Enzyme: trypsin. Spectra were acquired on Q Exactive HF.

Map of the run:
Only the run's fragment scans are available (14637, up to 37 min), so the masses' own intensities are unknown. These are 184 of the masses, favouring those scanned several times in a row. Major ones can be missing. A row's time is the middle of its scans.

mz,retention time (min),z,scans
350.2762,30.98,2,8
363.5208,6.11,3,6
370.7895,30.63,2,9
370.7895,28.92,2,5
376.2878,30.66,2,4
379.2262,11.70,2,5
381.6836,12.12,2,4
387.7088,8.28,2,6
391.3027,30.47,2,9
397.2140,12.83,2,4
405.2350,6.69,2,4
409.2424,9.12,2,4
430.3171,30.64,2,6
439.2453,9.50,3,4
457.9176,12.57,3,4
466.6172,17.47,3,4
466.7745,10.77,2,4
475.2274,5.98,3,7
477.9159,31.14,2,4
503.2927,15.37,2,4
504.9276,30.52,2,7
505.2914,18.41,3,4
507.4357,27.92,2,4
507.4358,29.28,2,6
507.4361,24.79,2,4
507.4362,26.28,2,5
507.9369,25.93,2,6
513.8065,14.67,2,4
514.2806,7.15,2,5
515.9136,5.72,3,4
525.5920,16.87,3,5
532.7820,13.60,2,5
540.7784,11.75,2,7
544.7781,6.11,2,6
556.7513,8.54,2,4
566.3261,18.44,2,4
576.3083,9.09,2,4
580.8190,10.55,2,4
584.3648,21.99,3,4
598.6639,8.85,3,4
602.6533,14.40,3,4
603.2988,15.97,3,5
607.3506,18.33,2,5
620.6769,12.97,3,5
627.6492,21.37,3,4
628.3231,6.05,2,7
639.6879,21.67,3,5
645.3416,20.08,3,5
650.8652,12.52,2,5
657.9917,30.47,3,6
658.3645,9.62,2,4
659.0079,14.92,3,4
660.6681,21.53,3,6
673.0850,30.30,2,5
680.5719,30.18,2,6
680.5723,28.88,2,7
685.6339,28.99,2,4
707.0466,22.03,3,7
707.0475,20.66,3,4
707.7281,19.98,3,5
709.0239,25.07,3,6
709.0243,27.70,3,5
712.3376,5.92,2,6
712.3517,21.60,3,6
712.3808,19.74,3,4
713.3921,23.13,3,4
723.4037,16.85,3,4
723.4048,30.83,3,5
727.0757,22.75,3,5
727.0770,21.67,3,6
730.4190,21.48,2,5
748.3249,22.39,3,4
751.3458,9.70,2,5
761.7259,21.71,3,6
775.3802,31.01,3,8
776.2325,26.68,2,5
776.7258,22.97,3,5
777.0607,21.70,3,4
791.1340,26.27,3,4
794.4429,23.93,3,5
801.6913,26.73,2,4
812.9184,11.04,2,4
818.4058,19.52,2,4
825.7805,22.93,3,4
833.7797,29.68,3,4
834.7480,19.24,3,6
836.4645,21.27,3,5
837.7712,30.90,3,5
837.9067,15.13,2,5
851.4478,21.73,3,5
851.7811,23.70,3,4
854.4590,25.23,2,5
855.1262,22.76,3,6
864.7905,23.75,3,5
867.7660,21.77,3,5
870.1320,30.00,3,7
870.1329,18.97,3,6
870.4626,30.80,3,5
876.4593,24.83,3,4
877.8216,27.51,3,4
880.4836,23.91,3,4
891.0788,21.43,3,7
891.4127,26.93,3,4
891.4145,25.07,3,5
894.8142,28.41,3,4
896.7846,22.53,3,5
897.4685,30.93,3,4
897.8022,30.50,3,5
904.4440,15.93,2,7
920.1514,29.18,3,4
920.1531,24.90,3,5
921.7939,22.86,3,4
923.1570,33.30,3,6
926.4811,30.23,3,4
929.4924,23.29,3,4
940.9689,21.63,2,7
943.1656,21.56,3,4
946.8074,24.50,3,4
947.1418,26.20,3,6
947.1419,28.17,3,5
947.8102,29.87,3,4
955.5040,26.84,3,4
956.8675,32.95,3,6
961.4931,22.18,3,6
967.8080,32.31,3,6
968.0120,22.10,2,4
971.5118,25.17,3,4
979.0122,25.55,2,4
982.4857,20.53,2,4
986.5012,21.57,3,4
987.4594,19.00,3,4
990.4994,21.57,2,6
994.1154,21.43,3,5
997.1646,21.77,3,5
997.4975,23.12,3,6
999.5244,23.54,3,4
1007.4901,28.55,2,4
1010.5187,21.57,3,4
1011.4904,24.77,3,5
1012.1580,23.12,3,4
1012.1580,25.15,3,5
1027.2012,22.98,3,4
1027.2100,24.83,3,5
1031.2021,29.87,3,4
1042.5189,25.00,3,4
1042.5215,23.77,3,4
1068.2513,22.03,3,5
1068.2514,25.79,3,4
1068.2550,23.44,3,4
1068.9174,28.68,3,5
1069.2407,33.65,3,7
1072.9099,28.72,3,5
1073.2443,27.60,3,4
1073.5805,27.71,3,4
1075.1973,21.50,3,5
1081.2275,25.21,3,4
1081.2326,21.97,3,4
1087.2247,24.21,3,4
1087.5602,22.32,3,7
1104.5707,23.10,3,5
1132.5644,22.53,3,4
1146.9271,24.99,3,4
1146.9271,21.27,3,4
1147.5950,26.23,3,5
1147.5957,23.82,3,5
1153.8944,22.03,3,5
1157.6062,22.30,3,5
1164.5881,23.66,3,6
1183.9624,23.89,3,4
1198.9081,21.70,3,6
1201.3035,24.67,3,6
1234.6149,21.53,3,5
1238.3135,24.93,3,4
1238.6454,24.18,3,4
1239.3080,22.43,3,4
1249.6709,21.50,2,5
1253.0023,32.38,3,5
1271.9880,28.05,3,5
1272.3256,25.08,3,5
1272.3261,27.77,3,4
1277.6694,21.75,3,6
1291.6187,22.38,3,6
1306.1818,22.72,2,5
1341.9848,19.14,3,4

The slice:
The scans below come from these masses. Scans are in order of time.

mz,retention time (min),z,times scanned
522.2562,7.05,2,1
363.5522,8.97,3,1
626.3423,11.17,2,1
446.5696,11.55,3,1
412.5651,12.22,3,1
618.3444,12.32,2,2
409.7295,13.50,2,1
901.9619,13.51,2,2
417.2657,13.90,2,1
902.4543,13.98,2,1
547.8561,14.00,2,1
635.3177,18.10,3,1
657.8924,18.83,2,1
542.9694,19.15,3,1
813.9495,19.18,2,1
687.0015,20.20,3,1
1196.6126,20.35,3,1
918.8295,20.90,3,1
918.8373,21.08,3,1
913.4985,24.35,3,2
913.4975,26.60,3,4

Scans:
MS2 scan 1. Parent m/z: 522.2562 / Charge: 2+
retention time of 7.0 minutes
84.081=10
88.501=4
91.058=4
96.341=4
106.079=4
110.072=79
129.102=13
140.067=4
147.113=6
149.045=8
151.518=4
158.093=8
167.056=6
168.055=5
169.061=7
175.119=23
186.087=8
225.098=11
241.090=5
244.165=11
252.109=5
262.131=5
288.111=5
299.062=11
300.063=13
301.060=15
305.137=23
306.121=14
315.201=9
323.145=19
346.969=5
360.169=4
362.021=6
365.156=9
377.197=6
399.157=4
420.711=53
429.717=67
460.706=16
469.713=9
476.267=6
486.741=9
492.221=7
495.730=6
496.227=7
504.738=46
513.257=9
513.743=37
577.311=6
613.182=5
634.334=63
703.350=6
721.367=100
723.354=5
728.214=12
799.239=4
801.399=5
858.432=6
Match: ANHSGTVAMR
Match probability: 99%
Not ruled out: none
Peaks accounted for: 110.072 [immonium H] | 158.093 [a2] | 169.061 [b2-NH3] | 175.119 [y1] | 186.087 [b2] | 225.098 [b5-H2O²⁺] | 252.109 [int(NH)] | 305.137 [b3-H2O] | 306.121 [b3-NH3] | 323.145 [b3] | 360.169 [y3-NH3] | 377.197 [y3] | 420.711 [y8-H2O²⁺] | 429.717 [y8²⁺] | 476.267 [y4] | 486.741 [y9²⁺] | 513.257 [prec-H2O²⁺] | 513.743 [prec-NH3²⁺] | 577.311 [y5] | 634.334 [y6] | 703.350 [y7-H2O] | 721.367 [y7] | 858.432 [y8]

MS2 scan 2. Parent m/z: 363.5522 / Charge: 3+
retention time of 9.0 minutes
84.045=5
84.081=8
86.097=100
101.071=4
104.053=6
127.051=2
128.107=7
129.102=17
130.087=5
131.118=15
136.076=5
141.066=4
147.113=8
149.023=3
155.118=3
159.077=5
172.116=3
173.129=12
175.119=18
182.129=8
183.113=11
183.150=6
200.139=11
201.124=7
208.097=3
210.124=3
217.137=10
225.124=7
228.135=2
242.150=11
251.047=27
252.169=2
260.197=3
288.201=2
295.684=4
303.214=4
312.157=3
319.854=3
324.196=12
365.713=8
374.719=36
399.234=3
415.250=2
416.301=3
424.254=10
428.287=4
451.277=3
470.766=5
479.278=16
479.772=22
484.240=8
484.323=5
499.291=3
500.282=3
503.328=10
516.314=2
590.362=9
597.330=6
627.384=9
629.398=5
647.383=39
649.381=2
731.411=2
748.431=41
Match: IQVTGSSIKR
Match probability: 99%
Not ruled out: none
Peaks accounted for: 84.045 [immonium Q-NH3] | 84.081 [immonium K-NH3] | 86.097 [immonium L/I] | 101.071 [immonium Q] | 141.066 [int(TG-H2O)] | 159.077 [int(TG)] | 173.129 [int(VT-CO)] | 175.119 [y1] | 183.113 [int(VT-H2O)] | 200.139 [y3-NH3²⁺] | 201.124 [int(VT)] | 225.124 [b2-NH3] | 228.135 [int(QV)] | 242.150 [b2] | 252.169 [y4²⁺] | 295.684 [y5²⁺] | 303.214 [y2] | 324.196 [y6²⁺] | 365.713 [y7-H2O²⁺] | 374.719 [y7²⁺] | 415.250 [y8-H2O²⁺] | 416.301 [y3] | 424.254 [y8²⁺] | 479.278 [y9-H2O²⁺] | 479.772 [y9-NH3²⁺] | 499.291 [b5] | 503.328 [y4] | 590.362 [y5] | 647.383 [y6] | 731.411 [y7-NH3] | 748.431 [y7]

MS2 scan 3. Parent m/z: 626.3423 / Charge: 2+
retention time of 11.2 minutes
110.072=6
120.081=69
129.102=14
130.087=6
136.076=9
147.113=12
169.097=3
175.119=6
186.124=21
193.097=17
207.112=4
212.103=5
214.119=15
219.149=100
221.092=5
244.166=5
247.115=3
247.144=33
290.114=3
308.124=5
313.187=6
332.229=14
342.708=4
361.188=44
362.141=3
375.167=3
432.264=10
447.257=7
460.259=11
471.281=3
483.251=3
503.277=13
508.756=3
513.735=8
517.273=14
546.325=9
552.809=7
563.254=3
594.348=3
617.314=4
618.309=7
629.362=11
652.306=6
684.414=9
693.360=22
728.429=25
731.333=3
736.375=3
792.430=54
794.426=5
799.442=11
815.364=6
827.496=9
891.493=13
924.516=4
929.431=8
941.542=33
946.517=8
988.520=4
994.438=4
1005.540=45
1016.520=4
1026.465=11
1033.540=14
Match: FVNVVM[Oxidation]VDGKK
Match probability: 99%
Not ruled out: none
Peaks accounted for: 120.081 [immonium F] | 129.102 [y1-H2O] | 130.087 [y1-NH3] | 147.113 [y1] | 186.124 [int(GK)] | 214.119 [int(VN)] | 219.149 [a2] | 247.144 [b2] | 313.187 [int(VNV)] | 332.229 [y3] | 361.188 [b3] | 362.141 [int(M[Oxidation]VD)] | 432.264 [a4] | 447.257 [y4] | 460.259 [b4] | 503.277 [y9²⁺] | 546.325 [y5] | 552.809 [y10²⁺] | 629.362 [y6-CH4SO] | 693.360 [y6] | 728.429 [y7-CH4SO] | 792.430 [y7] | 827.496 [y8-CH4SO] | 891.493 [y8] | 941.542 [y9-CH4SO] | 988.520 [y9-NH3] | 1005.540 [y9]

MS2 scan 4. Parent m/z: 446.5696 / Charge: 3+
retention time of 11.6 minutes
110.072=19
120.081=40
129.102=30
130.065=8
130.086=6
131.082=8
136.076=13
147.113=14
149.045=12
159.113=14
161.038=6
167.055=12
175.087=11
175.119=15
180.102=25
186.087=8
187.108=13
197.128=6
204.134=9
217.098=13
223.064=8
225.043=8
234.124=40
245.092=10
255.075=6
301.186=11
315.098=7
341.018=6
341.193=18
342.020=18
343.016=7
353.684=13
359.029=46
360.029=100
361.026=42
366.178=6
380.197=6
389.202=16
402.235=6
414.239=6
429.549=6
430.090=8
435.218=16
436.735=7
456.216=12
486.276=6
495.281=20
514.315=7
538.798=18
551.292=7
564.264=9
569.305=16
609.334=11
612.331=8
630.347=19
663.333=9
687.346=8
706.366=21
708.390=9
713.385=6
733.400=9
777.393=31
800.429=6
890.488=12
Match: NFSVIAHIDHGK
Match probability: 99%
Not ruled out: none
Peaks accounted for: 110.072 [immonium H] | 120.081 [immonium F] | 129.102 [y1-H2O] | 130.086 [y1-NH3] | 147.113 [y1] | 187.108 [y2-NH3] | 204.134 [y2] | 234.124 [a2] | 245.092 [b2-NH3] | 341.193 [y3] | 353.684 [y6²⁺] | 366.178 [int(HID)] | 380.197 [y7-H2O²⁺] | 389.202 [y7²⁺] | 436.735 [y8-H2O²⁺] | 456.216 [y4] | 486.276 [y9-H2O²⁺] | 495.281 [y9²⁺] | 538.798 [y10²⁺] | 551.292 [y5-H2O] | 569.305 [y5] | 612.331 [y11²⁺] | 706.366 [y6] | 777.393 [y7] | 890.488 [y8]

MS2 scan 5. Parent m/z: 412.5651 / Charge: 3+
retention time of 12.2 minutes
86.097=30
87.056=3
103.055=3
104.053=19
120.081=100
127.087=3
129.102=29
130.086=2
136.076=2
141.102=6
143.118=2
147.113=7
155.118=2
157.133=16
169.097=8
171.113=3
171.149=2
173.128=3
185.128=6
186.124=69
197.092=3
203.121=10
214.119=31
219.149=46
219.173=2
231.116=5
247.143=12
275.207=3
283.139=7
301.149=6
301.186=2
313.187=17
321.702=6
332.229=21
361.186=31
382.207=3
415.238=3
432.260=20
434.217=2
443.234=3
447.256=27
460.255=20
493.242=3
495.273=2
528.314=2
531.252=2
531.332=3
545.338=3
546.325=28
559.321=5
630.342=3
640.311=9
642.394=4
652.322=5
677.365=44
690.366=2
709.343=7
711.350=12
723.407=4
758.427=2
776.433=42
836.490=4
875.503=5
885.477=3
Against scan 3, the neutral mass is about 16.00 Da lighter. Recurring here: that scan's b2, b3, b4, y1, y3, y4 and y5. Shifted by that mass, divided by the ion's charge: scan 3's y6 to 677.365, y7 to 776.433, y8 to 875.503, y9²⁺ to 495.273.
Match: FVNVVMVDGKK
Match probability: 99%
Not ruled out: none
Peaks accounted for: 87.056 [immonium N] | 104.053 [immonium M] | 120.081 [immonium F] | 129.102 [y1-H2O] | 130.086 [y1-NH3] | 147.113 [y1] | 186.124 [int(GK)] | 203.121 [int(VM-CO)] | 214.119 [int(VN)] | 219.149 [a2] | 231.116 [int(VM)] | 247.143 [b2] | 275.207 [y2] | 301.149 [int(DGK)] | 313.187 [int(VNV)] | 332.229 [y3] | 361.186 [b3] | 432.260 [a4] | 447.256 [y4] | 460.255 [b4] | 495.273 [y9²⁺] | 528.314 [y5-H2O] | 531.332 [a5] | 546.325 [y5] | 559.321 [b5] | 677.365 [y6] | 690.366 [b6] | 758.427 [y7-H2O] | 776.433 [y7] | 875.503 [y8]

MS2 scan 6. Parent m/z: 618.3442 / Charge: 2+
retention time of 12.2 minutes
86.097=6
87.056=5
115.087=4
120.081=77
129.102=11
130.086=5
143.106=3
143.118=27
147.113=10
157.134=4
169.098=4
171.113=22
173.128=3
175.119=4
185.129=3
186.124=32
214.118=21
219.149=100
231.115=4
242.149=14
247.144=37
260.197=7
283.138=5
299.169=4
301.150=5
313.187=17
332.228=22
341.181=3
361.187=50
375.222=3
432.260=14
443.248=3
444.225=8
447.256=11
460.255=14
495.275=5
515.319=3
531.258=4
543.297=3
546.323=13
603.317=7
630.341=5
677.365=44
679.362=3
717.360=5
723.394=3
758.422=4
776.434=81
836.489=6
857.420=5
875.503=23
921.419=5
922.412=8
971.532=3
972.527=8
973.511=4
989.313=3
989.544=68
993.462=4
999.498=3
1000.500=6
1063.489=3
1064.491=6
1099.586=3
Same neutral mass as scan 5, at another charge and at about the same time. Shared peaks include that scan's y1, y3, y4, y5, y6, y7, y8 and y9²⁺.
Match: FVNVVMVDGKK
Match probability: 99%
Not ruled out: none
Peaks accounted for: 87.056 [immonium N] | 120.081 [immonium F] | 129.102 [y1-H2O] | 130.086 [y1-NH3] | 147.113 [y1] | 186.124 [int(GK)] | 214.118 [int(VN)] | 219.149 [a2] | 231.115 [int(VM)] | 247.144 [b2] | 301.150 [int(DGK)] | 313.187 [int(VNV)] | 332.228 [y3] | 361.187 [b3] | 432.260 [a4] | 444.225 [int(NVVM)] | 447.256 [y4] | 460.255 [b4] | 495.275 [y9²⁺] | 546.323 [y5] | 677.365 [y6] | 758.422 [y7-H2O] | 776.434 [y7] | 875.503 [y8] | 971.532 [y9-H2O] | 972.527 [y9-NH3] | 989.544 [y9]

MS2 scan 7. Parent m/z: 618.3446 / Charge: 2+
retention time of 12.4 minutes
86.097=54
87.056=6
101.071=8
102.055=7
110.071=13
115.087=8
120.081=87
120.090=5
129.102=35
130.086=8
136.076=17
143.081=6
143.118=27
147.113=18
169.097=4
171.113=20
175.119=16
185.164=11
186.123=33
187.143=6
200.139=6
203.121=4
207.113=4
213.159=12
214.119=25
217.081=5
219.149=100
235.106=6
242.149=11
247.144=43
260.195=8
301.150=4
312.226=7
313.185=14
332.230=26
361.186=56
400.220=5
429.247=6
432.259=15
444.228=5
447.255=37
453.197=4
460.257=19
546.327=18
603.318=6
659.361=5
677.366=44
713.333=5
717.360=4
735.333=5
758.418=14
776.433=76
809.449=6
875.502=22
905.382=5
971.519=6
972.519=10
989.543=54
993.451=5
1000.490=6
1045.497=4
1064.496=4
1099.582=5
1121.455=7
Same precursor as scan 6 and at about the same time. Recurring here: that scan's y1, y3, y4, y5, y6, y7, y8 and y9.
Match: FVNVVMVDGKK
Match probability: 99%
Not ruled out: none
Peaks accounted for: 87.056 [immonium N] | 120.081 [immonium F] | 129.102 [y1-H2O] | 130.086 [y1-NH3] | 147.113 [y1] | 186.123 [int(GK)] | 214.119 [int(VN)] | 219.149 [a2] | 247.144 [b2] | 301.150 [int(DGK)] | 313.185 [int(VNV)] | 332.230 [y3] | 361.186 [b3] | 400.220 [int(VDGK)] | 429.247 [y4-H2O] | 432.259 [a4] | 444.228 [int(NVVM)] | 447.255 [y4] | 460.257 [b4] | 546.327 [y5] | 659.361 [y6-H2O] | 677.366 [y6] | 758.418 [y7-H2O] | 776.433 [y7] | 875.502 [y8] | 972.519 [y9-NH3] | 989.543 [y9]

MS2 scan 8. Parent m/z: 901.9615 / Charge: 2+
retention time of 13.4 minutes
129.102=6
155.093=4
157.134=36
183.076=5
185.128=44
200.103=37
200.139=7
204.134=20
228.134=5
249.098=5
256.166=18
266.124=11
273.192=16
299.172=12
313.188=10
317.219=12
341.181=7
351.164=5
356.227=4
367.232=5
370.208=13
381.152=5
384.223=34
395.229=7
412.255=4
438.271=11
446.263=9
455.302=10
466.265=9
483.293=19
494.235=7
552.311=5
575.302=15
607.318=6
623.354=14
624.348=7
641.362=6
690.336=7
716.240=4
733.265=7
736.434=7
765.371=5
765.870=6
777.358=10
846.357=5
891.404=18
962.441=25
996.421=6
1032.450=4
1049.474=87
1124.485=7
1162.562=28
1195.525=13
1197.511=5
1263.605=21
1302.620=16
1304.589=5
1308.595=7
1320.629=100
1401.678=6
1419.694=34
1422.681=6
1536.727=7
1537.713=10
Match: AIAQVGTISANSDEEIGK
Match probability: 99%
Not ruled out: none
Peaks accounted for: 129.102 [y1-H2O] | 157.134 [a2] | 185.128 [b2] | 200.103 [int(AQ)] | 200.139 [int(QV-CO)] | 204.134 [y2] | 228.134 [int(QV)] | 256.166 [b3] | 299.172 [int(AQV)] | 313.188 [int(IAQ)] | 317.219 [y3] | 356.227 [a4] | 384.223 [b4] | 412.255 [int(IAQV)] | 446.263 [y4] | 466.265 [b5-NH3] | 483.293 [b5] | 575.302 [y5] | 623.354 [b7-H2O] | 641.362 [b7] | 690.336 [y6] | 736.434 [b8-H2O] | 765.371 [y15-H2O²⁺] | 765.870 [y15-NH3²⁺] | 777.358 [y7] | 891.404 [y8] | 962.441 [y9] | 1032.450 [y10-NH3] | 1049.474 [y10] | 1162.562 [y11] | 1263.605 [y12] | 1302.620 [y13-H2O] | 1320.629 [y13] | 1401.678 [y14-H2O] | 1419.694 [y14]

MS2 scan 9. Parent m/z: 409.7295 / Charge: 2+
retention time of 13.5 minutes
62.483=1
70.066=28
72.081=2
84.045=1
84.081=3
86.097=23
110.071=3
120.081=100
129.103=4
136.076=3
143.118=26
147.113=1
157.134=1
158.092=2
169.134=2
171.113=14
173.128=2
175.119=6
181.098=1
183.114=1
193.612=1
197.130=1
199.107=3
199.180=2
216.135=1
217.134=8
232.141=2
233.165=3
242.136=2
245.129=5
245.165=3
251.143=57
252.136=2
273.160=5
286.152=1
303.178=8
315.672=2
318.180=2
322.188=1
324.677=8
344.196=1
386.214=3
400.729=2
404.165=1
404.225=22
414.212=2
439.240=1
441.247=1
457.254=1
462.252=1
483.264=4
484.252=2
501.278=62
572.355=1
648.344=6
Match: GLFPTAGR
Match probability: 99%
Not ruled out: none
Peaks accounted for: 70.066 [immonium P] | 86.097 [immonium L/I] | 120.081 [immonium F] | 143.118 [a2] | 158.092 [y1-NH3] | 171.113 [b2] | 175.119 [y1] | 181.098 [int(PT-H2O)] | 193.612 [y4-H2O²⁺] | 199.107 [int(PT)] | 217.134 [int(FP-CO)] | 232.141 [y2] | 242.136 [y5-H2O²⁺] | 245.129 [int(FP)] | 251.143 [y5²⁺] | 286.152 [y3-NH3] | 303.178 [y3] | 315.672 [y6-H2O²⁺] | 318.180 [b3] | 324.677 [y6²⁺] | 386.214 [y4-H2O] | 400.729 [prec-H2O²⁺] | 404.225 [y4] | 483.264 [y5-H2O] | 484.252 [y5-NH3] | 501.278 [y5] | 648.344 [y6]

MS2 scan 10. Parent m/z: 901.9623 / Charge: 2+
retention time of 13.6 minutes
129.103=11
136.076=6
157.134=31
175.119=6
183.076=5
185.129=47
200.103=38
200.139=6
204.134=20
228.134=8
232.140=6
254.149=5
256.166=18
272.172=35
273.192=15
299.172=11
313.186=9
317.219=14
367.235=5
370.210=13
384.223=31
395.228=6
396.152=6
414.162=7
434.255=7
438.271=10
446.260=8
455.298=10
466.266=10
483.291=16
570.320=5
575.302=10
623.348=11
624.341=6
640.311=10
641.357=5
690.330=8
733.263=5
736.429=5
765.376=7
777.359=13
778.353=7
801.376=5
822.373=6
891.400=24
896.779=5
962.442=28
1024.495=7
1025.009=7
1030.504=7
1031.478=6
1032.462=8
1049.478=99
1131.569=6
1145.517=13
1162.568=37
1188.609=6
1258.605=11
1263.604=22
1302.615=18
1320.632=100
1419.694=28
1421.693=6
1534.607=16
The same precursor as scan 8 and at about the same time. Recurring here: that scan's y7, y8, y9, y10, y11, y12, y13 and y14.
Match: AIAQVGTISANSDEEIGK
Match probability: 99%
Not ruled out: none
Peaks accounted for: 129.103 [y1-H2O] | 157.134 [a2] | 185.129 [b2] | 200.103 [int(AQ)] | 200.139 [int(QV-CO)] | 204.134 [y2] | 228.134 [int(QV)] | 256.166 [b3] | 299.172 [int(AQV)] | 313.186 [int(IAQ)] | 317.219 [y3] | 384.223 [b4] | 446.260 [y4] | 455.298 [a5] | 466.266 [b5-NH3] | 483.291 [b5] | 575.302 [y5] | 623.348 [b7-H2O] | 624.341 [b7-NH3] | 641.357 [b7] | 690.330 [y6] | 736.429 [b8-H2O] | 765.376 [y15-H2O²⁺] | 777.359 [y7] | 801.376 [y16-NH3²⁺] | 891.400 [y8] | 962.442 [y9] | 1049.478 [y10] | 1145.517 [y11-NH3] | 1162.568 [y11] | 1263.604 [y12] | 1302.615 [y13-H2O] | 1320.632 [y13] | 1419.694 [y14]

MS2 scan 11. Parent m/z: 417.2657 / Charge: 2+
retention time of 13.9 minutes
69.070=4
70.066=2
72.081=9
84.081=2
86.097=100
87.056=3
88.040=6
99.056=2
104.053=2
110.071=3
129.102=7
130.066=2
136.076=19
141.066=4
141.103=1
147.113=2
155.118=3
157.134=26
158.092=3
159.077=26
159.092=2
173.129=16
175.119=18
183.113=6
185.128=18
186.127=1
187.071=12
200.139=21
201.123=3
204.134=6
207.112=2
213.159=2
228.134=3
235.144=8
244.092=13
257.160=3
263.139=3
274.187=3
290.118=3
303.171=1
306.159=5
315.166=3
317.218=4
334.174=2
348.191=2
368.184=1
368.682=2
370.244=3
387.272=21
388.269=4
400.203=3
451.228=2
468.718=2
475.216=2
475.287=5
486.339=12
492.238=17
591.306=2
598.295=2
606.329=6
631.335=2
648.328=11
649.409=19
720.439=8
Match: IAYVLVR
Match probability: 98%
Not ruled out: none
Peaks accounted for: 72.081 [immonium V] | 86.097 [immonium L/I] | 136.076 [immonium Y] | 157.134 [a2] | 158.092 [y1-NH3] | 175.119 [y1] | 185.128 [b2] | 213.159 [int(VL)] | 235.144 [int(YV-CO)] | 257.160 [y2-NH3] | 263.139 [int(YV)] | 274.187 [y2] | 334.174 [int(AYV)] | 348.191 [b3] | 370.244 [y3-NH3] | 387.272 [y3] | 486.339 [y4] | 649.409 [y5] | 720.439 [y6]

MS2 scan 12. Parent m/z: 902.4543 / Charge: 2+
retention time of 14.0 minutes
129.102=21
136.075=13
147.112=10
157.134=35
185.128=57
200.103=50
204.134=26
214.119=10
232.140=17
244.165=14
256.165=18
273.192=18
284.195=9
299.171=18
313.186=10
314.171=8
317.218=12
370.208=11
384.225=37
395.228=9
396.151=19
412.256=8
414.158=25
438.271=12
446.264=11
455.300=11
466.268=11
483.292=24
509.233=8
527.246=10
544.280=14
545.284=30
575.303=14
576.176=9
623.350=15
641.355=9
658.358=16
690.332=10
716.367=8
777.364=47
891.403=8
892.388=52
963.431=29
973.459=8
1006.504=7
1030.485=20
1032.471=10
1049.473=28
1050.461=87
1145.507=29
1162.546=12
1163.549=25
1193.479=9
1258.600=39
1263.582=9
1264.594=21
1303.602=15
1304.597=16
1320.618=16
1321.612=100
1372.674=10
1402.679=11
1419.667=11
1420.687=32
Against scan 10, this peptide measures about 0.98 Da heavier. The peaks in common include that scan's b5, b7, y2, y3, y4, y5, y6 and y7. Shifted by that mass: that scan's y8 to 892.388, y9 to 963.431, y10 to 1050.461, y11 to 1163.549, y12 to 1264.594.
Match: AIAQVGTISAN[Deamidated]SDEEIGK
Match probability: 99%
Not ruled out: none
Peaks accounted for: 129.102 [y1-H2O] | 147.112 [y1] | 157.134 [a2] | 185.128 [b2] | 200.103 [int(AQ)] | 204.134 [y2] | 256.165 [b3] | 299.171 [int(AQV)] | 313.186 [int(IAQ)] | 317.218 [y3] | 384.225 [b4] | 412.256 [int(IAQV)] | 446.264 [y4] | 455.300 [a5] | 466.268 [b5-NH3] | 483.292 [b5] | 575.303 [y5] | 623.350 [b7-H2O] | 641.355 [b7] | 690.332 [y6] | 777.364 [y7] | 892.388 [y8] | 963.431 [y9] | 1050.461 [y10] | 1163.549 [y11] | 1264.594 [y12] | 1303.602 [y13-H2O] | 1304.597 [y13-NH3] | 1321.612 [y13] | 1402.679 [y14-H2O] | 1420.687 [y14]

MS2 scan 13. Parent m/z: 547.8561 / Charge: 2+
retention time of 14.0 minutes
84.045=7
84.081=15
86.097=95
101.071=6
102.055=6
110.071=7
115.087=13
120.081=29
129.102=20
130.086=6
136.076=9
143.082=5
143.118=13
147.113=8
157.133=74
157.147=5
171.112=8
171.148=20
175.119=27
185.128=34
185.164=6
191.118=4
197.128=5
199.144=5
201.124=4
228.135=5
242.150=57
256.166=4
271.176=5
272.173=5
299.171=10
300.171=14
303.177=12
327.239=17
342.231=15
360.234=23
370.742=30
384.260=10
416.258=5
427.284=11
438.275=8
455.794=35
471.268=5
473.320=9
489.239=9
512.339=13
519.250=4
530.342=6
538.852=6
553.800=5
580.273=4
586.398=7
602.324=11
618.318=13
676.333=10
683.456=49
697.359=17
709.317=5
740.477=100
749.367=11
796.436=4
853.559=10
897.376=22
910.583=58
Match: ALGLGPLIGKR
Match probability: 99%
Not ruled out: none
Peaks accounted for: 84.081 [immonium K-NH3] | 86.097 [immonium L/I] | 143.118 [int(LG-CO)] | 157.133 [a2] | 171.112 [int(LG)] | 175.119 [y1] | 185.128 [b2] | 228.135 [int(GLG)] | 242.150 [b3] | 342.231 [y6²⁺] | 360.234 [y3] | 370.742 [y7²⁺] | 427.284 [y8²⁺] | 455.794 [y9²⁺] | 473.320 [y4] | 512.339 [y10²⁺] | 538.852 [prec-H2O²⁺] | 586.398 [y5] | 683.456 [y6] | 740.477 [y7] | 853.559 [y8] | 910.583 [y9]

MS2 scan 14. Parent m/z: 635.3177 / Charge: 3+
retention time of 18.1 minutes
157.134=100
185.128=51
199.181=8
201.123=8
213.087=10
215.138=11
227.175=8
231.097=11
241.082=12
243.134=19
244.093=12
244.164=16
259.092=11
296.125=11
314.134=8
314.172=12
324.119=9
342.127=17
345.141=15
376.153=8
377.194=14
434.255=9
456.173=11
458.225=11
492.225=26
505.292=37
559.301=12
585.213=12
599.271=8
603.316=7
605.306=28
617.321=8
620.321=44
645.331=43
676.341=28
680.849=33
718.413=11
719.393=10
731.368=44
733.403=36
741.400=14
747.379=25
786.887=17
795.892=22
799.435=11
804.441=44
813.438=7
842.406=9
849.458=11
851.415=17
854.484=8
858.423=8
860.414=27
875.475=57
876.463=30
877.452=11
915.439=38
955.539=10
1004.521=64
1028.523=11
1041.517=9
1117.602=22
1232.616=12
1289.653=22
Match: ALEETAGDIEAAIDAMRK
Match probability: 99%
Not ruled out: none
Peaks accounted for: 157.134 [a2] | 185.128 [b2] | 213.087 [int(ET-H2O)] | 215.138 [int(LE-CO)] | 231.097 [int(ET)] | 241.082 [int(EE-H2O)] | 243.134 [int(LE)] | 244.093 [int(AGD)] | 259.092 [int(EE)] | 314.172 [b3] | 345.141 [int(TAGD)] | 434.255 [y3] | 505.292 [y4] | 559.301 [y10²⁺] | 620.321 [y5] | 645.331 [y12²⁺] | 680.849 [y13²⁺] | 731.368 [y14²⁺] | 733.403 [y6] | 786.887 [y15-H2O²⁺] | 795.892 [y15²⁺] | 804.441 [y7] | 851.415 [y16-H2O²⁺] | 860.414 [y16²⁺] | 875.475 [y8] | 1004.521 [y9] | 1117.602 [y10] | 1289.653 [y12]

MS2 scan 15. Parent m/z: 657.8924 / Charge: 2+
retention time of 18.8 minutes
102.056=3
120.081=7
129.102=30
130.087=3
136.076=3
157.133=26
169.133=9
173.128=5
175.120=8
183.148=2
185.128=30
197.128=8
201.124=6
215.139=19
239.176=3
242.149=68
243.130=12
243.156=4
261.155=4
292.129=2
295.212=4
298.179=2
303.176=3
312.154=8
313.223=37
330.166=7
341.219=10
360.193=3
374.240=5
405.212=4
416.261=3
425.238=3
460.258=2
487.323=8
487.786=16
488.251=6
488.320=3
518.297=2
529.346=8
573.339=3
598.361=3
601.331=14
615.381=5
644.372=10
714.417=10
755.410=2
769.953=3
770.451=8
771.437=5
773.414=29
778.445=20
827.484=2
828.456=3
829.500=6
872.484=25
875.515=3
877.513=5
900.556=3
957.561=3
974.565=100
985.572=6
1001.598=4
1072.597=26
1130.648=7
Match: ALGVPVYQLLGGK
Match probability: 99%
Not ruled out: none
Peaks accounted for: 129.102 [y1-H2O] | 130.087 [y1-NH3] | 136.076 [immonium Y] | 157.133 [a2] | 169.133 [int(VP-CO)] | 185.128 [b2] | 197.128 [int(VP)] | 242.149 [b3] | 261.155 [y3] | 292.129 [int(YQ)] | 313.223 [a4] | 341.219 [b4] | 360.193 [int(PVY)] | 374.240 [y4] | 405.212 [int(YQL)] | 487.323 [y5] | 487.786 [y9²⁺] | 488.251 [int(PVYQ)] | 518.297 [int(YQLL)] | 601.331 [int(PVYQL)] | 615.381 [y6] | 714.417 [int(PVYQLL)] | 778.445 [y7] | 828.456 [b8] | 877.513 [y8] | 974.565 [y9] | 1130.648 [y11]

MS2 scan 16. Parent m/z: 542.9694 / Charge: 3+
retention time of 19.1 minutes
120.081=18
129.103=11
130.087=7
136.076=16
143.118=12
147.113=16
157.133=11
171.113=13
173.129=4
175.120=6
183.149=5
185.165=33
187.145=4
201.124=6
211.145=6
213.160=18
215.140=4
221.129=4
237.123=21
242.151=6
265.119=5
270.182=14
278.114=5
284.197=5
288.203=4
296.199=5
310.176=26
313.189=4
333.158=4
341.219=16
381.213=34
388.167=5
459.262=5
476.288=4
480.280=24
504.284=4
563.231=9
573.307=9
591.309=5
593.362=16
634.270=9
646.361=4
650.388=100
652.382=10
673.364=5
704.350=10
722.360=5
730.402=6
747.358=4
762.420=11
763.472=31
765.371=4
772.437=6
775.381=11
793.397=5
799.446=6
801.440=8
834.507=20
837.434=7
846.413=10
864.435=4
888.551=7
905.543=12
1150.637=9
Match: VLTYGGMAALGLVAYK
Match probability: 99%
Not ruled out: none
Peaks accounted for: 129.103 [y1-H2O] | 130.087 [y1-NH3] | 136.076 [immonium Y] | 143.118 [int(LG-CO)] | 147.113 [y1] | 171.113 [int(LG)] | 185.165 [a2] | 187.145 [int(LT-CO)] | 213.160 [b2] | 215.140 [int(LT)] | 237.123 [int(TY-CO)] | 242.151 [int(ALG)] | 265.119 [int(TY)] | 270.182 [int(GLV)] | 278.114 [int(YGG)] | 284.197 [int(LGL)] | 296.199 [b3-H2O] | 310.176 [y2] | 313.189 [int(AALG)] | 341.219 [int(GLVA)] | 381.213 [y3] | 459.262 [b4-H2O] | 480.280 [y4] | 573.307 [b6-H2O] | 591.309 [b6] | 593.362 [y5] | 650.388 [y6] | 704.350 [b7-H2O] | 722.360 [b7] | 763.472 [y7] | 775.381 [b8-H2O] | 793.397 [b8] | 834.507 [y8] | 846.413 [b9-H2O] | 864.435 [b9] | 905.543 [y9] | 1150.637 [y12]

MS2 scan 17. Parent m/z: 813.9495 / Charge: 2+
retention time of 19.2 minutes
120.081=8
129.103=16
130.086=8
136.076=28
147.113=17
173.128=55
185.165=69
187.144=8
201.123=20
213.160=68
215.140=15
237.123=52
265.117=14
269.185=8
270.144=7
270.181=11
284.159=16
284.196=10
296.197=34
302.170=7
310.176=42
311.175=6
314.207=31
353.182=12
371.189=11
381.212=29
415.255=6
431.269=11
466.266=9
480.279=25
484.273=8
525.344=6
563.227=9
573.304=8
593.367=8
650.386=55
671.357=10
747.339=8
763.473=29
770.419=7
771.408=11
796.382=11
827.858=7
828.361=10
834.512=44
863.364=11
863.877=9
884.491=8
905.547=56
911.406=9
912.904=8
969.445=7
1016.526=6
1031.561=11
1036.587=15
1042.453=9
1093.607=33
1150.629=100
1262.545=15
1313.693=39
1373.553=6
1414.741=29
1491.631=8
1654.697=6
Same neutral mass as scan 16, in a different charge state and at about the same time. Shared peaks include scan 16's y3, y4, y5, y6, y7, y8, y9 and y12.
Match: VLTYGGMAALGLVAYK
Match probability: 99%
Not ruled out: none
Peaks accounted for: 129.103 [y1-H2O] | 130.086 [y1-NH3] | 136.076 [immonium Y] | 147.113 [y1] | 185.165 [a2] | 187.144 [int(LT-CO)] | 213.160 [b2] | 215.140 [int(LT)] | 237.123 [int(TY-CO)] | 265.117 [int(TY)] | 270.181 [int(GLV)] | 284.196 [int(LGL)] | 296.197 [b3-H2O] | 310.176 [y2] | 314.207 [b3] | 381.212 [y3] | 480.279 [y4] | 573.304 [b6-H2O] | 593.367 [y5] | 650.386 [y6] | 763.473 [y7] | 834.512 [y8] | 905.547 [y9] | 1016.526 [b11-H2O] | 1036.587 [y10] | 1093.607 [y11] | 1150.629 [y12] | 1313.693 [y13] | 1414.741 [y14]

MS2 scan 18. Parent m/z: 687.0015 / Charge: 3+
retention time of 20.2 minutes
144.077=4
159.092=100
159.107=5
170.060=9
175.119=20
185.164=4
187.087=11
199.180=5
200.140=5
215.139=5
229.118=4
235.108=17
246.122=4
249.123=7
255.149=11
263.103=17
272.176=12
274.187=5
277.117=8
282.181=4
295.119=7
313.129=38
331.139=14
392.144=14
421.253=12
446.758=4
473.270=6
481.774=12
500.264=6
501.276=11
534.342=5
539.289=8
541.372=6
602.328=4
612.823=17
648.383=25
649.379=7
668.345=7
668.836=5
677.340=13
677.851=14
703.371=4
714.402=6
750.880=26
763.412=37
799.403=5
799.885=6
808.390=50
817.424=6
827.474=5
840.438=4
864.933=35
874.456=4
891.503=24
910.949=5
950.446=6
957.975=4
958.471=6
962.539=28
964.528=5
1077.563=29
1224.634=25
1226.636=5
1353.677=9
Match: GSWLDFEFDAKDNLFVR
Match probability: 99%
Not ruled out: none
Peaks accounted for: 159.092 [immonium W] | 175.119 [y1] | 200.140 [int(AK)] | 229.118 [int(LD)] | 235.108 [int(DF-CO)] | 249.123 [int(FE-CO)] | 263.103 [int(DF)] | 274.187 [y2] | 277.117 [int(FE)] | 313.129 [b3-H2O] | 331.139 [b3] | 392.144 [int(DFE)] | 421.253 [y3] | 481.774 [y8²⁺] | 534.342 [y4] | 539.289 [y9²⁺] | 612.823 [y10²⁺] | 648.383 [y5] | 668.345 [y11-H2O²⁺] | 668.836 [y11-NH3²⁺] | 677.340 [y11²⁺] | 750.880 [y12²⁺] | 763.412 [y6] | 799.885 [y13-NH3²⁺] | 808.390 [y13²⁺] | 864.933 [y14²⁺] | 891.503 [y7] | 957.975 [y15²⁺] | 958.471 [y15²⁺+i] | 962.539 [y8] | 1077.563 [y9] | 1224.634 [y10] | 1353.677 [y11]

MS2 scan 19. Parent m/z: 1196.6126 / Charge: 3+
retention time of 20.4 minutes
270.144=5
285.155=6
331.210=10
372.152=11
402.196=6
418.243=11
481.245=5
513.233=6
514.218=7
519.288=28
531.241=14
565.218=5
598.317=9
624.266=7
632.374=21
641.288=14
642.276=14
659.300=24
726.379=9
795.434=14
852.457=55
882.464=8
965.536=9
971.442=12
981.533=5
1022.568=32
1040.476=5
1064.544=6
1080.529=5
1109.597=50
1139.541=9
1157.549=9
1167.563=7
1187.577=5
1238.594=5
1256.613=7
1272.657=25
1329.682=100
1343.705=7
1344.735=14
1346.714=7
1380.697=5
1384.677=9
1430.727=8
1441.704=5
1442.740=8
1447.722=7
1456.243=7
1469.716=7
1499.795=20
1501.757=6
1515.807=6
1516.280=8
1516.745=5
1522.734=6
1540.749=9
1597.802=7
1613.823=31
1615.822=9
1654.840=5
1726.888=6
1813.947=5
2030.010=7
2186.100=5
Match: SSINEQPGSASVVQGISESINGIGYSGIGYITSSVK selected as M+2
Match probability: 90%
Not ruled out: none
Peaks accounted for: 270.144 [b3-H2O] | 285.155 [int(VQG)] | 372.152 [int(NEQ)] | 402.196 [b4] | 513.233 [b5-H2O] | 514.218 [b5-NH3] | 531.241 [b5] | 641.288 [b6-H2O] | 642.276 [b6-NH3] | 659.300 [b6] | 971.442 [b10] | 1040.476 [b11-H2O] | 1064.544 [y21-NH3²⁺] | 1139.541 [b12-H2O] | 1157.549 [b12] | 1238.594 [b13-H2O] | 1256.613 [b13] | 1343.705 [y27²⁺] | 1384.677 [b14] | 1441.704 [b15] | 1597.802 [y16-H2O] | 1615.822 [y16]

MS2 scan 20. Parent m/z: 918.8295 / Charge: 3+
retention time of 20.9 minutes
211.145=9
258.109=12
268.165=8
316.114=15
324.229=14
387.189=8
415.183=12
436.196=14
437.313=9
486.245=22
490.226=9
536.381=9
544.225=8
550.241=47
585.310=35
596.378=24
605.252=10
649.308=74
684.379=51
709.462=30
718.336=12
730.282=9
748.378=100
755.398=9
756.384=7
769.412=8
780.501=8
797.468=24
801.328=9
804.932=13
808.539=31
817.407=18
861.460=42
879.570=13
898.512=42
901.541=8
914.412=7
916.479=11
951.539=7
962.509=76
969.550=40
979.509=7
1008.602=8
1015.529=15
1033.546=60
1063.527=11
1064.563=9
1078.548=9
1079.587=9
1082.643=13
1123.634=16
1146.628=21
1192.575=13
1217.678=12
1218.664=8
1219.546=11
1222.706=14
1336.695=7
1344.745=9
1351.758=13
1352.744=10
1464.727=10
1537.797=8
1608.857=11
Match: SGKPLLIVAEDVEGEALATLVVNNM[Oxidation]R
Match probability: 99%
Not ruled out: none
Peaks accounted for: 211.145 [int(PL)] | 258.109 [int(GEA)] | 316.114 [int(AED)] | 324.229 [int(PLL)] | 415.183 [int(VAED)] | 436.196 [y3] | 437.313 [int(PLLI)] | 486.245 [y4-CH4SO] | 536.381 [int(PLLIV)] | 550.241 [y4] | 585.310 [y5-CH4SO] | 596.378 [b6] | 649.308 [y5] | 684.379 [y6-CH4SO] | 709.462 [b7] | 748.378 [y6] | 769.412 [b15²⁺] | 797.468 [y7-CH4SO] | 804.932 [b16²⁺] | 808.539 [b8] | 861.460 [y7] | 879.570 [b9] | 898.512 [y8-CH4SO] | 962.509 [y8] | 969.550 [y9-CH4SO] | 1008.602 [b10] | 1015.529 [y9-H2O] | 1033.546 [y9] | 1123.634 [b11] | 1146.628 [y10] | 1217.678 [y11] | 1222.706 [b12] | 1351.758 [b13] | 1537.797 [b15] | 1608.857 [b16]

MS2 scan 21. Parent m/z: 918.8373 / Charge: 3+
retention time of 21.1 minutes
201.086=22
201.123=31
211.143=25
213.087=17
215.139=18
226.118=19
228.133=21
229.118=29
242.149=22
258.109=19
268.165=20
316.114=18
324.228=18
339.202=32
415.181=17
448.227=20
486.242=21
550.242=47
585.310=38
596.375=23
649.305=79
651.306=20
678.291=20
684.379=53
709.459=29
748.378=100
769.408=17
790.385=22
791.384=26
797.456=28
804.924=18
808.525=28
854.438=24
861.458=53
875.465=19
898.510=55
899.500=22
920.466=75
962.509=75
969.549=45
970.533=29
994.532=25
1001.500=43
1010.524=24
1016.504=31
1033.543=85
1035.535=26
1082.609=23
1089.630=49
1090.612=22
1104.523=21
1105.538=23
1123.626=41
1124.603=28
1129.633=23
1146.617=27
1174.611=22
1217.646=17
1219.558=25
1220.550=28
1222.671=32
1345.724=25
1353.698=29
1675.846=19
The same precursor as scan 20 and at about the same time. Shared peaks include scan 20's b16²⁺, y4, y5, y6, y7, y8, y9 and y10.
Match: SGKPLLIVAEDVEGEALATLVVNNM[Oxidation]R
Match probability: 99%
Not ruled out: none
Peaks accounted for: 242.149 [b5²⁺] | 258.109 [int(GEA)] | 316.114 [int(AED)] | 324.228 [int(PLL)] | 415.181 [int(VAED)] | 486.242 [y4-CH4SO] | 550.242 [y4] | 585.310 [y5-CH4SO] | 596.375 [b6] | 649.305 [y5] | 684.379 [y6-CH4SO] | 709.459 [b7] | 748.378 [y6] | 769.408 [b15²⁺] | 797.456 [y7-CH4SO] | 804.924 [b16²⁺] | 808.525 [b8] | 861.458 [y7] | 898.510 [y8-CH4SO] | 962.509 [y8] | 969.549 [y9-CH4SO] | 1033.543 [y9] | 1123.626 [b11] | 1146.617 [y10]

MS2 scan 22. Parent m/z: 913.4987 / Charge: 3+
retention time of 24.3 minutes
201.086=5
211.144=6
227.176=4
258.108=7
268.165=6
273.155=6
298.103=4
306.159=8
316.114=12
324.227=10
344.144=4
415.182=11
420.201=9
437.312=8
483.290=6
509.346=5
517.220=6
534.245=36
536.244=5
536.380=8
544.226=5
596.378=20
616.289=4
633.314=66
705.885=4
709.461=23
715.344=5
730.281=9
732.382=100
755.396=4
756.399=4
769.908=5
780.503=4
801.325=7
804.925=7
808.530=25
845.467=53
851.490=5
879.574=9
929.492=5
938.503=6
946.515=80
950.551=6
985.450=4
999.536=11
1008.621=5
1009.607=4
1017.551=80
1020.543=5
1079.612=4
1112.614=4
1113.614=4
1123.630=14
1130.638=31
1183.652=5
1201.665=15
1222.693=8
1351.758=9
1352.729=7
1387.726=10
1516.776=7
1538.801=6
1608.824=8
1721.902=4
Compared with scan 20, this peptide measures about 15.99 Da lighter. The peaks in common include that scan's b8, b9, b10, b11, b12, b13, b16 and b16²⁺. Moved by the same mass: scan 20's y3 to 420.201, y4 to 534.245, y5 to 633.314, y6 to 732.382, y7 to 845.467.
Match: SGKPLLIVAEDVEGEALATLVVNNMR
Match probability: 99%
Not ruled out: none
Peaks accounted for: 201.086 [int(AE)] | 211.144 [int(PL)] | 227.176 [int(LL)] | 258.108 [int(GEA)] | 273.155 [b3] | 298.103 [int(AED-H2O)] | 306.159 [y2] | 316.114 [int(AED)] | 324.227 [int(PLL)] | 344.144 [int(EDV)] | 415.182 [int(VAED)] | 420.201 [y3] | 437.312 [int(PLLI)] | 483.290 [b5] | 517.220 [y4-NH3] | 534.245 [y4] | 536.380 [int(PLLIV)] | 596.378 [b6] | 616.289 [y5-NH3] | 633.314 [y5] | 709.461 [b7] | 715.344 [y6-NH3] | 732.382 [y6] | 804.925 [b16²⁺] | 808.530 [b8] | 845.467 [y7] | 879.574 [b9] | 929.492 [y8-NH3] | 938.503 [b19-H2O²⁺] | 946.515 [y8] | 999.536 [y9-H2O] | 1008.621 [b10] | 1017.551 [y9] | 1112.614 [y10-H2O] | 1113.614 [y10-NH3] | 1123.630 [b11] | 1130.638 [y10] | 1183.652 [y11-H2O] | 1201.665 [y11] | 1222.693 [b12] | 1351.758 [b13] | 1387.726 [y13] | 1516.776 [y14] | 1608.824 [b16] | 1721.902 [b17]

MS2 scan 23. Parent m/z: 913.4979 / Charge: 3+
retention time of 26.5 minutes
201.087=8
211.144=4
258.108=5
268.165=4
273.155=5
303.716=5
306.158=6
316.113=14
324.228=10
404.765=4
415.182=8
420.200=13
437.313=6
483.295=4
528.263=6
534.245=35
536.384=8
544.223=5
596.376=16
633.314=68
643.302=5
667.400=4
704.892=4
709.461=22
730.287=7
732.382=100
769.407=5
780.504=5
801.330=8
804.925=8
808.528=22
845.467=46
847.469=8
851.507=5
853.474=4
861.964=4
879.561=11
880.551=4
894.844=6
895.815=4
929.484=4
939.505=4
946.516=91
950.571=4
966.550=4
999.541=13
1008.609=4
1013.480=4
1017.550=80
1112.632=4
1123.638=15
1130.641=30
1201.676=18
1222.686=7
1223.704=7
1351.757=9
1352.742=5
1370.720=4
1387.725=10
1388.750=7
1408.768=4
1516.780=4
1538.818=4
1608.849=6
The same precursor as scan 22, but 2 min later. Recurring here: that scan's y6, y7, y8, y9, y10, y11, y13 and y14.
Match: SGKPLLIVAEDVEGEALATLVVNNMR
Match probability: 99%
Not ruled out: none
Peaks accounted for: 201.087 [int(AE)] | 211.144 [int(PL)] | 258.108 [int(GEA)] | 273.155 [b3] | 306.158 [y2] | 316.113 [int(AED)] | 324.228 [int(PLL)] | 404.765 [b8²⁺] | 415.182 [int(VAED)] | 420.200 [y3] | 437.313 [int(PLLI)] | 483.295 [b5] | 534.245 [y4] | 536.384 [int(PLLIV)] | 596.376 [b6] | 633.314 [y5] | 704.892 [b14²⁺] | 709.461 [b7] | 732.382 [y6] | 769.407 [b15²⁺] | 804.925 [b16²⁺] | 808.528 [b8] | 845.467 [y7] | 879.561 [b9] | 929.484 [y8-NH3] | 946.516 [y8] | 999.541 [y9-H2O] | 1008.609 [b10] | 1017.550 [y9] | 1112.632 [y10-H2O] | 1123.638 [b11] | 1130.641 [y10] | 1201.676 [y11] | 1351.757 [b13] | 1370.720 [y13-NH3] | 1387.725 [y13] | 1408.768 [b14] | 1516.780 [y14] | 1608.849 [b16]

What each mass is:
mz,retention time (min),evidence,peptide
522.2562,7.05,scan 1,ANHSGTVAMR
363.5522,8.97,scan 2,IQVTGSSIKR
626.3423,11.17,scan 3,FVNVVM[Oxidation]VDGKK
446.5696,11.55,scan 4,NFSVIAHIDHGK
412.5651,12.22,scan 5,FVNVVMVDGKK
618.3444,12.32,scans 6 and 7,FVNVVMVDGKK
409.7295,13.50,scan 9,GLFPTAGR
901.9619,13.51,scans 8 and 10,AIAQVGTISANSDEEIGK
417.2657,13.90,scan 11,IAYVLVR
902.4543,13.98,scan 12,AIAQVGTISAN[Deamidated]SDEEIGK
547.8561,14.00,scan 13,ALGLGPLIGKR
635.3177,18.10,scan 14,ALEETAGDIEAAIDAMRK
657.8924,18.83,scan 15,ALGVPVYQLLGGK
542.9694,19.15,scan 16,VLTYGGMAALGLVAYK
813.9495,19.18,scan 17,VLTYGGMAALGLVAYK
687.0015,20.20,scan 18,GSWLDFEFDAKDNLFVR
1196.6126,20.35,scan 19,SSINEQPGSASVVQGISESINGIGYSGIGYITSSVK selected as M+2
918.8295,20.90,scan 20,SGKPLLIVAEDVEGEALATLVVNNM[Oxidation]R
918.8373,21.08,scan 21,SGKPLLIVAEDVEGEALATLVVNNM[Oxidation]R
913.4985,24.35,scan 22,SGKPLLIVAEDVEGEALATLVVNNMR
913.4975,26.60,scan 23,SGKPLLIVAEDVEGEALATLVVNNMR